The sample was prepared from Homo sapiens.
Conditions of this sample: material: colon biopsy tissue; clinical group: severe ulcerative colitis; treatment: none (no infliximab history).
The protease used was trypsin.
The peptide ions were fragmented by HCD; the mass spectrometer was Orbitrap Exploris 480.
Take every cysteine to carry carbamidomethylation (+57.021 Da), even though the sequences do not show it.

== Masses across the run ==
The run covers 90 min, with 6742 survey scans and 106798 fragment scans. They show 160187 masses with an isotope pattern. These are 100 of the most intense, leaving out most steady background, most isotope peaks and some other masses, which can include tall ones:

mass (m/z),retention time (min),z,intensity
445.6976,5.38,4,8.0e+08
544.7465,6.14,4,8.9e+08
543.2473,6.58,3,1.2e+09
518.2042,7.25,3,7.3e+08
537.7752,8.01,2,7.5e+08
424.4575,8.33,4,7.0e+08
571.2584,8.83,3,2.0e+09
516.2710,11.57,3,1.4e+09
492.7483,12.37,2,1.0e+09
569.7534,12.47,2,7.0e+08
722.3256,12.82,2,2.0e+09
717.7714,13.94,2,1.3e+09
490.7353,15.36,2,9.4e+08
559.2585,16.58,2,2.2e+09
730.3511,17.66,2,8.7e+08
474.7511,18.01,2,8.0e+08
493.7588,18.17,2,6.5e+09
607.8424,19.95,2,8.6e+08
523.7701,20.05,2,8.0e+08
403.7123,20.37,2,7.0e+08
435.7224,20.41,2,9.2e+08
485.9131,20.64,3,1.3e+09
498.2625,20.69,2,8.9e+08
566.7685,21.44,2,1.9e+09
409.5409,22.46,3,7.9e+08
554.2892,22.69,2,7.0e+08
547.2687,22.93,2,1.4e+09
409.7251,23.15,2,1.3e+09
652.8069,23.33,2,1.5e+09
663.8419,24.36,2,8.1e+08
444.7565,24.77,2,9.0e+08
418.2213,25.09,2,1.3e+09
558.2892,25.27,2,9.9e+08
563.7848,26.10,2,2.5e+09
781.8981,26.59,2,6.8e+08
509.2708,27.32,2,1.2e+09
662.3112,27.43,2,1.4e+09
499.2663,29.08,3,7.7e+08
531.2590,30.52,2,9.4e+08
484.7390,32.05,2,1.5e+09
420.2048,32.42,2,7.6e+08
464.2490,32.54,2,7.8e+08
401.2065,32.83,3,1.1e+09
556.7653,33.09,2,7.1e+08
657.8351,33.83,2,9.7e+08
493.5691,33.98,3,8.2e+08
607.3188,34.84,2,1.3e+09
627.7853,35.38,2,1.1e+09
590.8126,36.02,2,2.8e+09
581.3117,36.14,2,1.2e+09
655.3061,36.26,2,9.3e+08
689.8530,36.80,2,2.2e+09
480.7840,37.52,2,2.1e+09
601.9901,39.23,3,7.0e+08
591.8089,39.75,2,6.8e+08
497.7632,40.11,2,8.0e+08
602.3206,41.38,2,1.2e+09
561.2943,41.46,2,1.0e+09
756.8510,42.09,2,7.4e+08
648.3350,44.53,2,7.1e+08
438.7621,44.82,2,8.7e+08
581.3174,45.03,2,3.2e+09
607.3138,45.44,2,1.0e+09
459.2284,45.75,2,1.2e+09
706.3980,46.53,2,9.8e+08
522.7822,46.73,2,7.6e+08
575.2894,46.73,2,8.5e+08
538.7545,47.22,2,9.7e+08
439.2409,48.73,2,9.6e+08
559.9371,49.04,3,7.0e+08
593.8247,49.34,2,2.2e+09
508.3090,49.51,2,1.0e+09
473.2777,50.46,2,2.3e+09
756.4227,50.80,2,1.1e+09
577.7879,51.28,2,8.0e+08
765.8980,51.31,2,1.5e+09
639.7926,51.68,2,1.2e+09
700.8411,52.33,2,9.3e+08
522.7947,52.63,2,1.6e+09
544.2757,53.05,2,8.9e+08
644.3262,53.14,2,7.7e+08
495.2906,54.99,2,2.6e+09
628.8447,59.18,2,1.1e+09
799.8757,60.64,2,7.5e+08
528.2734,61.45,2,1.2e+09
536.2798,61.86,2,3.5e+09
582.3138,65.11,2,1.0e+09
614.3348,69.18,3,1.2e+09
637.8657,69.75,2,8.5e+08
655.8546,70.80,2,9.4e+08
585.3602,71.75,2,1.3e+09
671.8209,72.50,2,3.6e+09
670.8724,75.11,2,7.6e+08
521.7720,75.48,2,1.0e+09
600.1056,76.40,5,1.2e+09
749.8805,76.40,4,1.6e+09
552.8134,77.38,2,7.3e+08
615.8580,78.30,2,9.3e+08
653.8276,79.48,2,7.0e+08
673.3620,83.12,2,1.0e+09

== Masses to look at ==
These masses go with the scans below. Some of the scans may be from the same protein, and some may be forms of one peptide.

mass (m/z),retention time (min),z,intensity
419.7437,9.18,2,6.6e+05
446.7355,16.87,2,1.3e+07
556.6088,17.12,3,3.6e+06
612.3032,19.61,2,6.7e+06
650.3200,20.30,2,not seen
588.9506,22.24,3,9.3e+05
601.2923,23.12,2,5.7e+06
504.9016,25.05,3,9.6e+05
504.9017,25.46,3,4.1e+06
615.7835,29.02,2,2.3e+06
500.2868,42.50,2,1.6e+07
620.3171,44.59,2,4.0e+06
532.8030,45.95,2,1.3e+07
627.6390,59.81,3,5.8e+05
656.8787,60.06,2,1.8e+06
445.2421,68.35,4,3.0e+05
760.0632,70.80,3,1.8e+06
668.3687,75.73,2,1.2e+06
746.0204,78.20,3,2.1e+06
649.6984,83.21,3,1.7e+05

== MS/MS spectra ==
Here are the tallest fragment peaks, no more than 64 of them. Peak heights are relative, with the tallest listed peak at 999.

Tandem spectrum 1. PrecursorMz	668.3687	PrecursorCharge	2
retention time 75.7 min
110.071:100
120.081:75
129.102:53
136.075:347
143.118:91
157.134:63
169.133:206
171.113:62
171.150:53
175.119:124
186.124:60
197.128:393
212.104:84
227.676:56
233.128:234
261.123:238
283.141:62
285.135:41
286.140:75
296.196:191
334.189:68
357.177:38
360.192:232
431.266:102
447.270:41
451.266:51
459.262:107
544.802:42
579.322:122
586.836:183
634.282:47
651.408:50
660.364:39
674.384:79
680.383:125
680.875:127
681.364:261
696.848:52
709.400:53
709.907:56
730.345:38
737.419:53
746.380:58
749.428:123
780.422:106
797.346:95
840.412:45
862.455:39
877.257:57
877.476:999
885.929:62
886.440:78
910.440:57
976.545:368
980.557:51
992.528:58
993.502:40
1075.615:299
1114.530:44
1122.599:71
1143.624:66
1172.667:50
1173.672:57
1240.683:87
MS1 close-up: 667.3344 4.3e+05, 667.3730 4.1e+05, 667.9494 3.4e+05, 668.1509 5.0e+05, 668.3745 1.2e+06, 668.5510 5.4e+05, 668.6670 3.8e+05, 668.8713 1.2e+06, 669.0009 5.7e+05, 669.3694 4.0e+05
ID: YPVVPVHLDTT[Dehydrated]I (60%); YPVVPVHLD[Dehydrated]TTI (15%); YPVVPVHLDT[Dehydrated]TI (15%)
The peaks do not settle the modification site.
From: Eosinophil cationic protein (RNASE3, P12724)
Interpreted peaks (best match): 110.071: H immonium | 136.075: Y immonium | 197.128: y2-H2O | 233.128: a2 | 261.123: b2 | 296.196: int(PVV) | 334.189: int(PVH) | 360.192: b3 | 431.266: a4 | 447.270: int(PVHL) | 459.262: b4 | 586.836: y11^2+ | 681.364: y6 | 780.422: y7 | 877.476: y8 | 976.545: y9 | 1075.615: y10 | 1172.667: y11 | 1173.672: y11 isotope

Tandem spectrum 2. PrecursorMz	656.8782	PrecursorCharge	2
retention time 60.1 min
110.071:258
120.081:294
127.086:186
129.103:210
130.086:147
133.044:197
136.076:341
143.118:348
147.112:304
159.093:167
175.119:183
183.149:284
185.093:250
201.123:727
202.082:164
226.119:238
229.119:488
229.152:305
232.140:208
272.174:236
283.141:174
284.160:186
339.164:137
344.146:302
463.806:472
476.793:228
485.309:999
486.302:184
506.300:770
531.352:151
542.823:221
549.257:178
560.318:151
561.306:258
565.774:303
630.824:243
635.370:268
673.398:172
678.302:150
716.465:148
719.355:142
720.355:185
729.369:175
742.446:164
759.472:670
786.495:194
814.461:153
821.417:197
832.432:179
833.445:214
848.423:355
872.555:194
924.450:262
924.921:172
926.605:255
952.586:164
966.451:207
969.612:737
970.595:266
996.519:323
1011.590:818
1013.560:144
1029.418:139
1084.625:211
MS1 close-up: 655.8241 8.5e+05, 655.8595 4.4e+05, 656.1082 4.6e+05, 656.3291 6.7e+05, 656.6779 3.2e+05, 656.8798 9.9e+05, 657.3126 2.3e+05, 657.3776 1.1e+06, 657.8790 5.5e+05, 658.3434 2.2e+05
ID: DLDPIGK[Carbamyl]ATLVK (90%)
From: Programmed cell death 6-interacting protein (PDCD6IP, Q8WUM4)
Interpreted peaks: 129.103: y1-H2O | 130.086: y1-NH3 | 147.112: y1 | 201.123: a2 | 229.119: b2 | 229.152: y2-NH3 | 344.146: b3 | 476.793: y9-NH3^2+ | 485.309: y9^2+ | 531.352: y5 | 542.823: y10^2+ | 742.446: y7-NH3 | 759.472: y7 | 872.555: y8 | 952.586: y9-NH3 | 969.612: y9

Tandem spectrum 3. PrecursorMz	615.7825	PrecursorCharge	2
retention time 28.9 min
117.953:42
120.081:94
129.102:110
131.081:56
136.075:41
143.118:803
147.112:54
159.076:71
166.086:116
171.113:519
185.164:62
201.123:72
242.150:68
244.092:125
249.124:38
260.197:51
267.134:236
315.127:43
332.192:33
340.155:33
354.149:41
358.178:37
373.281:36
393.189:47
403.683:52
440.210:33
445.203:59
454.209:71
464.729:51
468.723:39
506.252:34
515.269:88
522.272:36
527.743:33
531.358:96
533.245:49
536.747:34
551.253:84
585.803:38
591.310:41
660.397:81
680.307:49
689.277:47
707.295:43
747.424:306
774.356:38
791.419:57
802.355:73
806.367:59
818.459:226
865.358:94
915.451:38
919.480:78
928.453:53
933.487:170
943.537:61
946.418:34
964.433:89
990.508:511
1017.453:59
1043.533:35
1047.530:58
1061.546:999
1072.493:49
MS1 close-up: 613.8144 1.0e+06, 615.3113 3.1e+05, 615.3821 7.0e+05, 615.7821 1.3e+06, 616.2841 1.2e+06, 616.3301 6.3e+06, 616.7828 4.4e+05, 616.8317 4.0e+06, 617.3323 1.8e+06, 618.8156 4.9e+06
ID: ASPGHTPGCVTF (70%)
From: Persulfide dioxygenase ETHE1, mitochondrial (ETHE1, O95571), if the peptide is right
Interpreted peaks: 120.081: F immonium | 131.081: a2 | 159.076: b2 | 166.086: y1 | 249.124: y2-H2O | 267.134: y2 | 527.743: y10-H2O^2+ | 533.245: b11^2+ | 536.747: y10^2+ | 551.253: b6 | 680.307: y6 | 865.358: b9 | 946.418: b10-H2O | 964.433: b10 | 1072.493: y10

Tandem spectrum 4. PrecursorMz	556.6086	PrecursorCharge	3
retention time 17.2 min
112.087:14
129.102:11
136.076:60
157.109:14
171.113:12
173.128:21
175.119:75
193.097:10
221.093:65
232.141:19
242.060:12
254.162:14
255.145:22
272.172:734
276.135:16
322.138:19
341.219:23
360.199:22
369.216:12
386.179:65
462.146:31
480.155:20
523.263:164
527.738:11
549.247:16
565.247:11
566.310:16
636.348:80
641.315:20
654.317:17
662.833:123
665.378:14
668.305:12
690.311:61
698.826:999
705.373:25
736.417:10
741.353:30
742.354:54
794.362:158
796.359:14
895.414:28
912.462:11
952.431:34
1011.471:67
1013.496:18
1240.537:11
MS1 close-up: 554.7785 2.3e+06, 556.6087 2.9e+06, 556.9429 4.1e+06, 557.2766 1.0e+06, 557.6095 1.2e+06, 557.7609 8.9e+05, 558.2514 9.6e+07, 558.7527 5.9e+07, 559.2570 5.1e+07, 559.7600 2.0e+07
ID: RFYVVACDNRDPR (99%)
From: Eosinophil cationic protein (RNASE3, P12724)
Interpreted peaks: 112.087: R-NH3 immonium | 136.076: Y immonium | 157.109: y1-H2O | 171.113: int(VA) | 175.119: y1 | 254.162: y2-H2O | 255.145: y2-NH3 | 272.172: y2 | 360.199: b6-NH3^2+ | 386.179: int(DNR) | 566.310: b4 | 641.315: b10^2+ | 665.378: b5 | 690.311: b11-NH3^2+ | 698.826: b11^2+ | 736.417: b6 | 1011.471: b8

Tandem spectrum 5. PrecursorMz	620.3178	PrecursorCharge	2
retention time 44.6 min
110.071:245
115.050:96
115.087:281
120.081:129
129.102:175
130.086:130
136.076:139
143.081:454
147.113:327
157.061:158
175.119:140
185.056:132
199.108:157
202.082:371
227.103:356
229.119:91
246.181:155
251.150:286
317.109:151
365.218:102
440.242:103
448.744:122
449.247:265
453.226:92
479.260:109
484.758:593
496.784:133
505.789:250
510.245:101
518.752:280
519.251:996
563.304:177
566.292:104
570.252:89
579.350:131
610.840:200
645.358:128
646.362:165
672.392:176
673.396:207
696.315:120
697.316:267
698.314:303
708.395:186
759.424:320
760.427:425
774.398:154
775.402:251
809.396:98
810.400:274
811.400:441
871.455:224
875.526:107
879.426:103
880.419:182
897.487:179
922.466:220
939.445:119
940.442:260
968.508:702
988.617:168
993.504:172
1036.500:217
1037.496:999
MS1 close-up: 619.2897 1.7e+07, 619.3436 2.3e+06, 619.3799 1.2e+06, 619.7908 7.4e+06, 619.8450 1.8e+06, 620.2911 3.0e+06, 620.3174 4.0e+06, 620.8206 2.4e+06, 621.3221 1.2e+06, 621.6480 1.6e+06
ID: KATEPPPSQER (90%)
From: Leukocyte immunoglobulin-like receptor subfamily B member 2 (LILRB2, Q8N423)
Interpreted peaks: 175.119: y1 | 519.251: y4 | 810.400: y7 | 939.445: y8

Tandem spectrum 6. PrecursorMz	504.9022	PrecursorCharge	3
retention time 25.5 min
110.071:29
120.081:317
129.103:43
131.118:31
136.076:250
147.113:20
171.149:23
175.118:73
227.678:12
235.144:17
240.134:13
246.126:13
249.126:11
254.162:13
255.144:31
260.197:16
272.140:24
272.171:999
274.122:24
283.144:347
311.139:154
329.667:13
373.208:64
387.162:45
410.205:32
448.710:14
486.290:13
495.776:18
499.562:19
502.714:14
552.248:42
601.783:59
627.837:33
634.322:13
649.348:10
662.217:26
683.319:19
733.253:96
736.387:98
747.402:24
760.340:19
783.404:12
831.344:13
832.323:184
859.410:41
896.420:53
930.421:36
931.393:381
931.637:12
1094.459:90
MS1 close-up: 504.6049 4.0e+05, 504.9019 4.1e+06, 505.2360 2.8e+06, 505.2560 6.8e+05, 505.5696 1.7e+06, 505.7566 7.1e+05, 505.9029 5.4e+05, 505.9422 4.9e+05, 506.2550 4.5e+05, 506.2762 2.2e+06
ID: FYVVACDN[Deamidated]RDPR (95%)
From: Eosinophil cationic protein (RNASE3, P12724)
Interpreted peaks: 120.081: F immonium | 136.076: Y immonium | 175.118: y1 | 254.162: y2-H2O | 255.144: y2-NH3 | 272.171: y2 | 283.144: a2 | 311.139: b2 | 329.667: y5^2+ | 387.162: int(DN[Deamidated]R) | 410.205: b3 | 502.714: y8^2+ | 552.248: y9^2+ | 601.783: y10^2+ | 683.319: y11^2+

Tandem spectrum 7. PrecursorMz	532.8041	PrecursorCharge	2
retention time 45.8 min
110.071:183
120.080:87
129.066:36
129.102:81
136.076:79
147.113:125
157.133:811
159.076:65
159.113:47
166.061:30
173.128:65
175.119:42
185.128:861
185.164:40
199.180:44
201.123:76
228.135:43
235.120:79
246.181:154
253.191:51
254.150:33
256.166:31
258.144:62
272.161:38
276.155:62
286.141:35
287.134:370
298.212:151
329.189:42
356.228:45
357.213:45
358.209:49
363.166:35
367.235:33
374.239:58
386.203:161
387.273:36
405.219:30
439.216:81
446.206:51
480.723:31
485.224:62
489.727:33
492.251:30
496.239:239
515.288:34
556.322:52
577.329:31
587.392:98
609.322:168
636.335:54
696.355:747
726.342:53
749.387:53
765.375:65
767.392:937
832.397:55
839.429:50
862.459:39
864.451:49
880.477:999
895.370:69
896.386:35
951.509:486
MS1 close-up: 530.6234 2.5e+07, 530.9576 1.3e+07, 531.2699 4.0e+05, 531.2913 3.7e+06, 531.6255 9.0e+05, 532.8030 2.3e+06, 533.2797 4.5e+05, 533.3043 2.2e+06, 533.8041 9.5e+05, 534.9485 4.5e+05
ID: LALASLGYEK (99%)
From: Programmed cell death 6-interacting protein (PDCD6IP, Q8WUM4)
Interpreted peaks: 129.102: y1-H2O | 136.076: Y immonium | 147.113: y1 | 157.133: a2 | 159.076: int(AS) | 173.128: int(SL-CO) | 185.128: b2 | 201.123: int(SL) | 254.150: int(LAS-H2O) | 256.166: int(ALA) | 258.144: y2-H2O | 272.161: int(LAS) | 276.155: y2 | 298.212: b3 | 439.216: y3 | 496.239: y4 | 609.322: y5 | 696.355: y6 | 749.387: y7-H2O | 767.392: y7 | 862.459: y8-H2O | 880.477: y8 | 951.509: y9

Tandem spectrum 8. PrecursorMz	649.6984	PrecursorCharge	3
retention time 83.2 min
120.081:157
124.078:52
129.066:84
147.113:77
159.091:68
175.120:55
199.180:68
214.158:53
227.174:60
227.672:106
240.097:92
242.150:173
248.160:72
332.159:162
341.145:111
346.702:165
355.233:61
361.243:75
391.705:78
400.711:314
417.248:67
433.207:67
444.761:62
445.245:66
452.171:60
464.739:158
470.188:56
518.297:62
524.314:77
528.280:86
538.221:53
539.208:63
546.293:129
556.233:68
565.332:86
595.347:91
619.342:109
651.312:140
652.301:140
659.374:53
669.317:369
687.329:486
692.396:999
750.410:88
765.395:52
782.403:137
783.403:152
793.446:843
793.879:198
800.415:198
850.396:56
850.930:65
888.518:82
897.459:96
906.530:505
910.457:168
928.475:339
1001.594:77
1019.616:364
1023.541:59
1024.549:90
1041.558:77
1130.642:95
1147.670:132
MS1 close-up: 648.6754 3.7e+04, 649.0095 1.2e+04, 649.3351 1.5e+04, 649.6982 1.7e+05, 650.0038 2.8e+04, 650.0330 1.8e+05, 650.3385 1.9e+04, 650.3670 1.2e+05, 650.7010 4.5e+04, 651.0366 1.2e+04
ID: QQTESLLQLLTPAYITK (99%)
From: Sentrin-specific protease 8 (SENP8, Q96LD8)
Interpreted peaks: 147.113: y1 | 199.180: int(LL-CO) | 227.174: int(LL) | 240.097: b2-NH3 | 242.150: int(LQ) | 248.160: y2 | 332.159: int(PAY) | 341.145: b3-NH3 | 346.702: y6^2+ | 355.233: int(LLQ) | 361.243: y3 | 433.207: int(TPAY) | 444.761: y8-H2O^2+ | 445.245: int(PAYI) | 470.188: b4-NH3 | 524.314: y4 | 546.293: int(PAYIT) | 556.233: b5-H2O | 565.332: y10-H2O^2+ | 595.347: y5 | 669.317: b6-H2O | 687.329: b6 | 692.396: y6 | 782.403: b7-H2O | 793.446: y7 | 800.415: b7 | 888.518: y8-H2O | 906.530: y8 | 910.457: b8-H2O | 928.475: b8 | 1001.594: y9-H2O | 1019.616: y9 | 1023.541: b9-H2O | 1041.558: b9 | 1130.642: y10-NH3 | 1147.670: y10

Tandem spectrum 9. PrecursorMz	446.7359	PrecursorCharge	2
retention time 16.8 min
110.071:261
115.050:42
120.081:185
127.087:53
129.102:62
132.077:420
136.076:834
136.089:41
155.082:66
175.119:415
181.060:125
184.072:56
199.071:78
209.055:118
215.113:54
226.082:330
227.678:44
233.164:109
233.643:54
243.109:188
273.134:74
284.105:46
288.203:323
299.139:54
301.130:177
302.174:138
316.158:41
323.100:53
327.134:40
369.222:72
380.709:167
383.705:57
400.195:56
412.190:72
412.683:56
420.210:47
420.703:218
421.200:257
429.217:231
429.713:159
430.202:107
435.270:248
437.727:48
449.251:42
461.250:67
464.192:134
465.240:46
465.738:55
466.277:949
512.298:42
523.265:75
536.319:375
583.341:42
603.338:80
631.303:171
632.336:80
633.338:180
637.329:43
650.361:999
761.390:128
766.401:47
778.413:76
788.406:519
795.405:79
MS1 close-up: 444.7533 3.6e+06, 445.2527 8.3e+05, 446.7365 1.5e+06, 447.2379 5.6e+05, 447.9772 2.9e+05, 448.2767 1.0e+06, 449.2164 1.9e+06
ID: NQNTFLR (99%)
From: Eosinophil cationic protein (RNASE3, P12724)
Interpreted peaks: 120.081: F immonium | 175.119: y1 | 215.113: a2 | 226.082: b2-NH3 | 243.109: b2 | 288.203: y2 | 380.709: y6-H2O^2+ | 435.270: y3 | 437.727: prec-H2O^2+ | 536.319: y4 | 633.338: y5-NH3 | 650.361: y5 | 761.390: y6-NH3 | 778.413: y6

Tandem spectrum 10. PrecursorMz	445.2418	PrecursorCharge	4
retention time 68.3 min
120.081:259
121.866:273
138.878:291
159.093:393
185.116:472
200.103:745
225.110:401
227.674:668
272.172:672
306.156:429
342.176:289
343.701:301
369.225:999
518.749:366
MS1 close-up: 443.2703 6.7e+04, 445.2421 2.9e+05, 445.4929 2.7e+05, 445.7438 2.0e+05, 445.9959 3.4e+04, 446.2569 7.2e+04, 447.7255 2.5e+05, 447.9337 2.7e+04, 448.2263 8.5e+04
ID: AQWFAIQHISLNPPR (60%)
From: Eosinophil cationic protein (RNASE3, P12724), if the peptide is right
Interpreted peaks: 120.081: F immonium | 159.093: W immonium | 185.116: y3^2+ | 200.103: b2 | 272.172: y2 | 369.225: y3

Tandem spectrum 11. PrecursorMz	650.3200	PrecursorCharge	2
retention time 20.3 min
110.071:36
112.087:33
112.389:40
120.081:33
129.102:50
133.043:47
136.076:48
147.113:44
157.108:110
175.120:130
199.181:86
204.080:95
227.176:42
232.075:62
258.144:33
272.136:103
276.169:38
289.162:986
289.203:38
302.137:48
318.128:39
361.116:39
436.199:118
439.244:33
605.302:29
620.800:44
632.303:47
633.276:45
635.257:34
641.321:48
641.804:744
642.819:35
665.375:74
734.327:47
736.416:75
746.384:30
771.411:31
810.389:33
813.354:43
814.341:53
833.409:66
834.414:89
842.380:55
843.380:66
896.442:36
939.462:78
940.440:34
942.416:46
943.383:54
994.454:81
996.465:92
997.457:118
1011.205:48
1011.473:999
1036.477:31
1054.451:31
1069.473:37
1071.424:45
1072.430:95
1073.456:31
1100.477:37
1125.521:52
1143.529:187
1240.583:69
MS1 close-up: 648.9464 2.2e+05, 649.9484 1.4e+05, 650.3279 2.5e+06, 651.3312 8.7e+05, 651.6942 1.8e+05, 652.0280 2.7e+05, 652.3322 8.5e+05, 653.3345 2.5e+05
Against scan 4, this peptide measures about 368.18 Da lighter. Shared peaks include that scan's b5, b6, b8 and y1.
ID: RFYVVACDNR (99%)
From: Eosinophil cationic protein (RNASE3, P12724)
Interpreted peaks: 112.087: R-NH3 immonium | 120.081: F immonium | 133.043: C(cam) immonium | 136.076: Y immonium | 157.108: y1-H2O | 175.120: y1 | 204.080: int(AC-CO) | 232.075: int(AC) | 272.136: y2-NH3 | 289.162: y2 | 318.128: y5^2+ | 439.244: a3 | 635.257: y5 | 641.321: prec-H2O^2+ | 641.804: prec-NH3^2+ | 665.375: b5 | 734.327: y6 | 736.416: b6 | 833.409: y7 | 896.442: b7 | 994.454: b8-NH3 | 996.465: y8 | 1011.473: b8 | 1125.521: b9 | 1143.529: y9

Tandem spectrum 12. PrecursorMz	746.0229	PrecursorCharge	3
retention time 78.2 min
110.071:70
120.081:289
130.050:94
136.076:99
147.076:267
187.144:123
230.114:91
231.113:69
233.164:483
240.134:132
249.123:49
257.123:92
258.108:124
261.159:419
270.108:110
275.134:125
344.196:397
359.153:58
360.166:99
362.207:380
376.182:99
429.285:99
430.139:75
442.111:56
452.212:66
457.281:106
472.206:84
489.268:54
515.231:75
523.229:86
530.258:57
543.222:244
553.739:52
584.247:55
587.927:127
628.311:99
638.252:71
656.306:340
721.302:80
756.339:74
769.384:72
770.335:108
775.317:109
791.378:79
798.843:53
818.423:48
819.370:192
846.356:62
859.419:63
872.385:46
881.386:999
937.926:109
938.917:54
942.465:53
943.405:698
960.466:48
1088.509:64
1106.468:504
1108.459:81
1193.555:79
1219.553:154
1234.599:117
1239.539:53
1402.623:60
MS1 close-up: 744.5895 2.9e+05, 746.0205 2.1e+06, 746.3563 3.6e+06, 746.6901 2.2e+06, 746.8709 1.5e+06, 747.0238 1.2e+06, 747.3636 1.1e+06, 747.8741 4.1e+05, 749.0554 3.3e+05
ID: IFTLPGDCLIYPAHDYHGF (99%)
From: Persulfide dioxygenase ETHE1, mitochondrial (ETHE1, O95571)
Interpreted peaks: 110.071: H immonium | 120.081: F immonium | 136.076: Y immonium | 231.113: int(FT-H2O) | 233.164: a2 | 249.123: int(FT) | 261.159: b2 | 270.108: int(PGD) | 344.196: b3-H2O | 360.166: y3 | 362.207: b3 | 430.139: int(PGDC) | 457.281: b4-H2O | 472.206: y8^2+ | 523.229: y4 | 543.222: int(PGDCL) | 553.739: y9^2+ | 584.247: int(PAHDY) | 638.252: y5 | 656.306: int(PGDCLI) | 721.302: int(PAHDYH) | 775.317: y6 | 846.356: y7 | 872.385: y15-H2O^2+ | 881.386: y15^2+ | 937.926: y16^2+ | 943.405: y8 | 1106.468: y9 | 1219.553: y10

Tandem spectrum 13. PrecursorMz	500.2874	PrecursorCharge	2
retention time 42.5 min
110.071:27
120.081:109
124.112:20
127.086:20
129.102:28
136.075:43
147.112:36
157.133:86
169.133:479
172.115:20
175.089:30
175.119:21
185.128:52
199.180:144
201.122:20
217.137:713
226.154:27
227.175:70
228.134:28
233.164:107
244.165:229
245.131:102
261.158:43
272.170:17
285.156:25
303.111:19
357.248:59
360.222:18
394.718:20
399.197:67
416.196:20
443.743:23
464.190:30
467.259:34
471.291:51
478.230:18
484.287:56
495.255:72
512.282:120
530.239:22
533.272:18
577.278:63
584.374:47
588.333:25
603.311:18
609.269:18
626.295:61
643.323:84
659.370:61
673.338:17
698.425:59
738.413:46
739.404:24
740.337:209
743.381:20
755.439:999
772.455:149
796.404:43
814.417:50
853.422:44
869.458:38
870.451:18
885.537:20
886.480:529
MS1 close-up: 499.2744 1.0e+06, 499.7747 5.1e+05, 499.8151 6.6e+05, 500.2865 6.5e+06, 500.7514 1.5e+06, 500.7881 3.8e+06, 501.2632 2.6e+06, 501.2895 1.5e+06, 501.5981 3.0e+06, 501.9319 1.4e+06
ID: IMGNLNLPK (99%)
From: Persulfide dioxygenase ETHE1, mitochondrial (ETHE1, O95571)
Interpreted peaks: 129.102: y1-H2O | 147.112: y1 | 217.137: a2 | 226.154: y2-H2O | 228.134: int(NL) | 244.165: y2 | 245.131: b2 | 285.156: int(GNL) | 303.111: int(MGN) | 357.248: y3 | 399.197: int(GNLN) | 416.196: b4 | 443.743: y8^2+ | 471.291: y4 | 584.374: y5 | 626.295: b6-NH3 | 643.323: b6 | 698.425: y6 | 738.413: y7-NH3 | 755.439: y7 | 869.458: y8-NH3 | 886.480: y8

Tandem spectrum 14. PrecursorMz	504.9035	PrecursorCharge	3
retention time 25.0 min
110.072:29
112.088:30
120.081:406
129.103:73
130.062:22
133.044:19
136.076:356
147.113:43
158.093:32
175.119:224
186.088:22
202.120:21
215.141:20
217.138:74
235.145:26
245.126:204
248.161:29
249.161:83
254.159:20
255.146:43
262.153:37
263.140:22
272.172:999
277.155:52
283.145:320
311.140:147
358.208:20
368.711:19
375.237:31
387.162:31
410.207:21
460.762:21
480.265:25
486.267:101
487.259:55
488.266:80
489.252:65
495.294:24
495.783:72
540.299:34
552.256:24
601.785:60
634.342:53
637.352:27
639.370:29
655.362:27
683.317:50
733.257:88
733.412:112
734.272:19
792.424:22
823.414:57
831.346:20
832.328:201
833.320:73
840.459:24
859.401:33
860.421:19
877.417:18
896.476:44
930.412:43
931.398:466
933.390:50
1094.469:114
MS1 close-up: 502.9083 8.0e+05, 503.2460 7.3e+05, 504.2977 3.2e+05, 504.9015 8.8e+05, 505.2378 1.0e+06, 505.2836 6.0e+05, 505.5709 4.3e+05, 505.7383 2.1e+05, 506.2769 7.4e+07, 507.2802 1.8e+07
Same precursor as scan 6 and at about the same time. The peaks in common include scan 6's b2, b3, y1, y2, y9^2+, y10^2+ and y11^2+.
ID: FYVVACDN[Deamidated]RDPR (90%)
From: Eosinophil cationic protein (RNASE3, P12724)
Interpreted peaks: 112.088: R-NH3 immonium | 120.081: F immonium | 133.044: C(cam) immonium | 136.076: Y immonium | 158.093: y1-NH3 | 175.119: y1 | 235.145: int(YV-CO) | 255.146: y2-NH3 | 263.140: int(YV) | 272.172: y2 | 283.145: a2 | 311.140: b2 | 387.162: int(DN[Deamidated]R) | 410.207: b3 | 552.256: y9^2+ | 601.785: y10^2+ | 683.317: y11^2+ | 933.390: y7

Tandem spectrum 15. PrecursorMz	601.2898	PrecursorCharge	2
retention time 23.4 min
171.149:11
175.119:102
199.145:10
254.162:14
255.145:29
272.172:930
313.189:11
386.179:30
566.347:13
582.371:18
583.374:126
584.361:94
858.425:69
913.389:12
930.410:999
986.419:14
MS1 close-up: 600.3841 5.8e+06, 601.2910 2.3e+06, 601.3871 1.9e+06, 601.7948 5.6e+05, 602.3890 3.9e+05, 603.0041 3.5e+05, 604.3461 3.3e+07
Relative to scan 4, the neutral mass is about 466.24 Da lighter. The peaks in common include that scan's y1 and y2. Moved by the same mass: scan 4's b5 to 199.145 (b2 here).
ID: VVACDNRDPR (75%)
From: Eosinophil cationic protein (RNASE3, P12724), if the peptide is right
Interpreted peaks: 171.149: a2 | 175.119: y1 | 199.145: b2 | 254.162: y2-H2O | 255.145: y2-NH3 | 272.172: y2 | 386.179: int(DNR) | 913.389: b8-NH3 | 930.410: b8 | 986.419: y8-NH3

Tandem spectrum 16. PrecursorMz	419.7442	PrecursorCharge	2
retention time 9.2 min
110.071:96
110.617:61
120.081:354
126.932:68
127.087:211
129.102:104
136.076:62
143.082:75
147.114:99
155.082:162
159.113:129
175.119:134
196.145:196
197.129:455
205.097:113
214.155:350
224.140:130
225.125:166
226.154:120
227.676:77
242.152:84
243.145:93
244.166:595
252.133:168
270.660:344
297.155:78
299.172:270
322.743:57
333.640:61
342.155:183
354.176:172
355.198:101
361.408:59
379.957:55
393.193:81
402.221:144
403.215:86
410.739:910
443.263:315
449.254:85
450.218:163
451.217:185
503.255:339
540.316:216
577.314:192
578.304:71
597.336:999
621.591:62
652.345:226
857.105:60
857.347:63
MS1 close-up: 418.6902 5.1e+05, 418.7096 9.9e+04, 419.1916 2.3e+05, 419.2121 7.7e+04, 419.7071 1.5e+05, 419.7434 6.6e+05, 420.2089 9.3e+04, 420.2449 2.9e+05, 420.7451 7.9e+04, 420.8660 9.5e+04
ID: QLGPAQPK (99%)
From: Cdc42 effector protein 5 (CDC42EP5, Q6NZY7)
Interpreted peaks: 127.087: int(GP-CO) | 129.102: y1-H2O | 147.114: y1 | 155.082: int(GP) | 214.155: a2 | 224.140: b2-H2O | 225.125: b2-NH3 | 226.154: y2-H2O | 242.152: b2 | 244.166: y2 | 270.660: y5^2+ | 297.155: int(PAQ) | 299.172: b3 | 354.176: int(GPAQ) | 355.198: y3-NH3 | 410.739: prec-H2O^2+ | 443.263: y4 | 449.254: b5-H2O | 540.316: y5 | 577.314: b6-H2O | 578.304: b6-NH3 | 597.336: y6

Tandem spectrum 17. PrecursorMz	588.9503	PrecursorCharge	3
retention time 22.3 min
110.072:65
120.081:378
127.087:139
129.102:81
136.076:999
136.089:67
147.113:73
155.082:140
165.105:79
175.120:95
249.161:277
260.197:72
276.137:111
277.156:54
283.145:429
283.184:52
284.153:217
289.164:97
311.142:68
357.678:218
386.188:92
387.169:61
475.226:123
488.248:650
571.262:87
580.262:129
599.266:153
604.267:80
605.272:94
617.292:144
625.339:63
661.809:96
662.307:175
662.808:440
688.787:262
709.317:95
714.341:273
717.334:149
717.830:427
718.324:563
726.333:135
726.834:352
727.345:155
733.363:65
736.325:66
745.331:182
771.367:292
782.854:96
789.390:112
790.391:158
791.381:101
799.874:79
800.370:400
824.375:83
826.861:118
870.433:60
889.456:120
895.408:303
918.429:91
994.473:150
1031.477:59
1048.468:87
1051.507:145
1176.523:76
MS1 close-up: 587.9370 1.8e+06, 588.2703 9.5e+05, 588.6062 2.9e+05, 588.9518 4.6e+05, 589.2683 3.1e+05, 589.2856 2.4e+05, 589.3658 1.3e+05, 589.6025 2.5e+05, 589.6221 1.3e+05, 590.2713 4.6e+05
ID: ADFQHPAGAVGPEPTDR (99%)
From: Leukocyte immunoglobulin-like receptor subfamily B member 2 (LILRB2, Q8N423) (or a close relative)
Interpreted peaks: 110.072: H immonium | 120.081: F immonium | 175.120: y1 | 357.678: y6^2+ | 386.188: y7^2+ | 488.248: y4 | 571.262: a5 | 599.266: b5 | 617.292: y5 | 714.341: y6 | 771.367: y7 | 824.375: b8 | 870.433: y8 | 895.408: b9 | 994.473: b10 | 1051.507: b11

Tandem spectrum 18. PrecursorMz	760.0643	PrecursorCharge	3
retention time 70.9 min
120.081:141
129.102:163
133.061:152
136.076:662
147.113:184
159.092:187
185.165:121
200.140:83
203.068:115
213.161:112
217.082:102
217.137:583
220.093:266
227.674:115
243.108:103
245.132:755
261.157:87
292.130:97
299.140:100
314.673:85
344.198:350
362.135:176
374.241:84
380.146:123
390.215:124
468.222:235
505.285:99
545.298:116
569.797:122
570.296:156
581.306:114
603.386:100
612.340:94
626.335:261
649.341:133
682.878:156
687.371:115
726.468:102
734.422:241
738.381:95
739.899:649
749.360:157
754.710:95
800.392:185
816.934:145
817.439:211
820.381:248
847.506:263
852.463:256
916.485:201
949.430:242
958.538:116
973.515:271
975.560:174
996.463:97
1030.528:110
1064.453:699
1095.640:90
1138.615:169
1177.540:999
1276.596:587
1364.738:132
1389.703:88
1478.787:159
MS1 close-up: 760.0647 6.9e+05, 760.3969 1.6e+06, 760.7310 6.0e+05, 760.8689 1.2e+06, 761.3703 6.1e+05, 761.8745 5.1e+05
ID: FRVPLLHCDLINPGAQNISN (99%)
From: Eosinophil cationic protein (RNASE3, P12724)
Interpreted peaks: 120.081: F immonium | 133.061: y1 | 203.068: y2-NH3 | 220.093: y2 | 468.222: int(PGAQN) | 569.797: b9^2+ | 570.296: b9^2+ isotope | 581.306: int(PGAQNI) | 626.335: b10^2+ | 682.878: b11^2+ | 726.468: b6 | 739.899: b12^2+ | 800.392: y8 | 816.934: b14^2+ | 817.439: b14^2+ isotope | 852.463: b15^2+ | 916.485: b16^2+ | 973.515: b17^2+ | 1364.738: b11 | 1478.787: b12

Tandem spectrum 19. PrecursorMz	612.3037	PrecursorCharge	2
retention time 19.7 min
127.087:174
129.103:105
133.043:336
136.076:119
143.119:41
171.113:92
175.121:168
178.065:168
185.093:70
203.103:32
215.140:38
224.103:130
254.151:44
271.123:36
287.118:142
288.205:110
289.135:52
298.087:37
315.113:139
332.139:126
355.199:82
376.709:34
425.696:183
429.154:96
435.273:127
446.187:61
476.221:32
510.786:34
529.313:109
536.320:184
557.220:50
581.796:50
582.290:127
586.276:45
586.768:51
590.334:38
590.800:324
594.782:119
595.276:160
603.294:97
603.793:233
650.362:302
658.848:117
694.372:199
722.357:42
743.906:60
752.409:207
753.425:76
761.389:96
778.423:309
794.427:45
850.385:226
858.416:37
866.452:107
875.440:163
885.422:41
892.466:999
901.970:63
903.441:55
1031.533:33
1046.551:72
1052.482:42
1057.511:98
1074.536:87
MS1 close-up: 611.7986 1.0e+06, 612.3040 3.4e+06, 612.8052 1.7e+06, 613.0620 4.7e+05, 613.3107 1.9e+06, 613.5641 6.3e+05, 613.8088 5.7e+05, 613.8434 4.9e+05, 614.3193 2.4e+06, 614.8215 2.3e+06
Compared with scan 9, this peptide measures about 331.14 Da heavier. Recurring here: scan 9's y1, y2, y3, y4, y5 and y6.
ID: CK[Carbamyl]NQNTFLR (65%); [Carbamyl]-CKNQNTFLR (25%)
The peaks do not settle the modification site.
From: Eosinophil cationic protein (RNASE3, P12724)
Interpreted peaks (best match): 133.043: a1 | 175.121: y1 | 288.205: y2 | 315.113: b2-NH3 | 332.139: b2 | 429.154: b3-NH3 | 435.273: y3 | 446.187: b3 | 536.320: y4 | 557.220: b4-NH3 | 603.294: prec-H2O^2+ | 603.793: prec-NH3^2+ | 650.362: y5 | 761.389: y6-NH3 | 778.423: y6 | 875.440: y7-NH3 | 892.466: y7

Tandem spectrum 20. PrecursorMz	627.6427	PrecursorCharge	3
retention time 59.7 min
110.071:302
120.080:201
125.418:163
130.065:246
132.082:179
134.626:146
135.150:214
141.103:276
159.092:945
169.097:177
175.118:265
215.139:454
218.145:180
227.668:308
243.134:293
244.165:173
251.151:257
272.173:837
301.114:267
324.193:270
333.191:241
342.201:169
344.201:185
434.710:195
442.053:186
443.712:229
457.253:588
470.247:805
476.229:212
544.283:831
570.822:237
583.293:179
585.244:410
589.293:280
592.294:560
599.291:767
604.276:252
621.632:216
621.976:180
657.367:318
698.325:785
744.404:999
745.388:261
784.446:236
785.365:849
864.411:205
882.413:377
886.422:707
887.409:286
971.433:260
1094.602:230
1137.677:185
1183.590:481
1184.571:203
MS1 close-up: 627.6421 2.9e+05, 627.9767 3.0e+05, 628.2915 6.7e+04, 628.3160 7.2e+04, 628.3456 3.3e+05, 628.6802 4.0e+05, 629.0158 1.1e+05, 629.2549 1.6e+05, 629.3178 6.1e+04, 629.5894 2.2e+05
ID: N[Deamidated]GQFHIPSITWEHTGR (98%)
From: Leukocyte immunoglobulin-like receptor subfamily B member 2 (LILRB2, Q8N423)
Interpreted peaks: 110.071: H immonium | 120.080: F immonium | 159.092: W immonium | 175.118: y1 | 215.139: int(IT) | 251.151: int(HI) | 301.114: b3 | 333.191: y3 | 434.710: y7-H2O^2+ | 443.712: y7^2+ | 470.247: y4 | 583.293: y10-H2O^2+ | 585.244: b5 | 592.294: y10^2+ | 599.291: y5 | 621.632: prec-H2O^3+ | 621.976: prec-NH3^3+ | 698.325: b6 | 785.365: y6 | 864.411: b8-H2O | 882.413: b8 | 886.422: y7 | 1183.590: y10

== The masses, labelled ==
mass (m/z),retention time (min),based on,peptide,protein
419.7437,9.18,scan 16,QLGPAQPK,CDC42EP5
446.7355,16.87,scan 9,NQNTFLR,RNASE3
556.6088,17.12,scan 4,RFYVVACDNRDPR,RNASE3
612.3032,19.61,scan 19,CK[Carbamyl]NQNTFLR (site uncertain),RNASE3
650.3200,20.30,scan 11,RFYVVACDNR,RNASE3
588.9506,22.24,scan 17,ADFQHPAGAVGPEPTDR,LILRB2 (or a close relative)
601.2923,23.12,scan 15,VVACDNRDPR (uncertain),"RNASE3, if the peptide is right"
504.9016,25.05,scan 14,FYVVACDN[Deamidated]RDPR,RNASE3
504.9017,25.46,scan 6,FYVVACDN[Deamidated]RDPR,RNASE3
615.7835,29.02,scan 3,ASPGHTPGCVTF (uncertain),"ETHE1, if the peptide is right"
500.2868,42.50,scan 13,IMGNLNLPK,ETHE1
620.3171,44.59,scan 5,KATEPPPSQER,LILRB2
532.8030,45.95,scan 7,LALASLGYEK,PDCD6IP
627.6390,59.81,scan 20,N[Deamidated]GQFHIPSITWEHTGR,LILRB2
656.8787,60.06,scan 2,DLDPIGK[Carbamyl]ATLVK,PDCD6IP
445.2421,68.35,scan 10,AQWFAIQHISLNPPR (uncertain),"RNASE3, if the peptide is right"
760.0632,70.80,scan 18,FRVPLLHCDLINPGAQNISN,RNASE3
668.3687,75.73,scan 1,YPVVPVHLDTT[Dehydrated]I (site uncertain),RNASE3
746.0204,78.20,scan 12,IFTLPGDCLIYPAHDYHGF,ETHE1
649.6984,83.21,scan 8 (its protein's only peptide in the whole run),QQTESLLQLLTPAYITK,SENP8 (rests on one peptide)

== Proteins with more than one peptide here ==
- Scans 1, 4, 6, 9, 11, 14, 18 and 19: 7 peptides of Eosinophil cationic protein (RNASE3, P12724). These scans cover residues 64-72, 103-122, 132-144 and 149-160 of its 160 residues. Scans 10 and 15 may belong here too.
- Scans 2 and 7: 2 peptides of Programmed cell death 6-interacting protein (PDCD6IP, Q8WUM4). These scans cover residues 111-120 and 328-339 of its 868 residues.
- Scans 5, 17 and 20: 3 peptides of Leukocyte immunoglobulin-like receptor subfamily B member 2 (LILRB2, Q8N423). These scans cover residues 80-95, 498-514 and 572-582 of its 597 residues. 1 of the peptides could also come from a close relative.
- Scans 12 and 13: 2 peptides of Persulfide dioxygenase ETHE1, mitochondrial (ETHE1, O95571). These scans cover residues 182-200 and 225-233 of its 254 residues. Scan 3 may belong here too.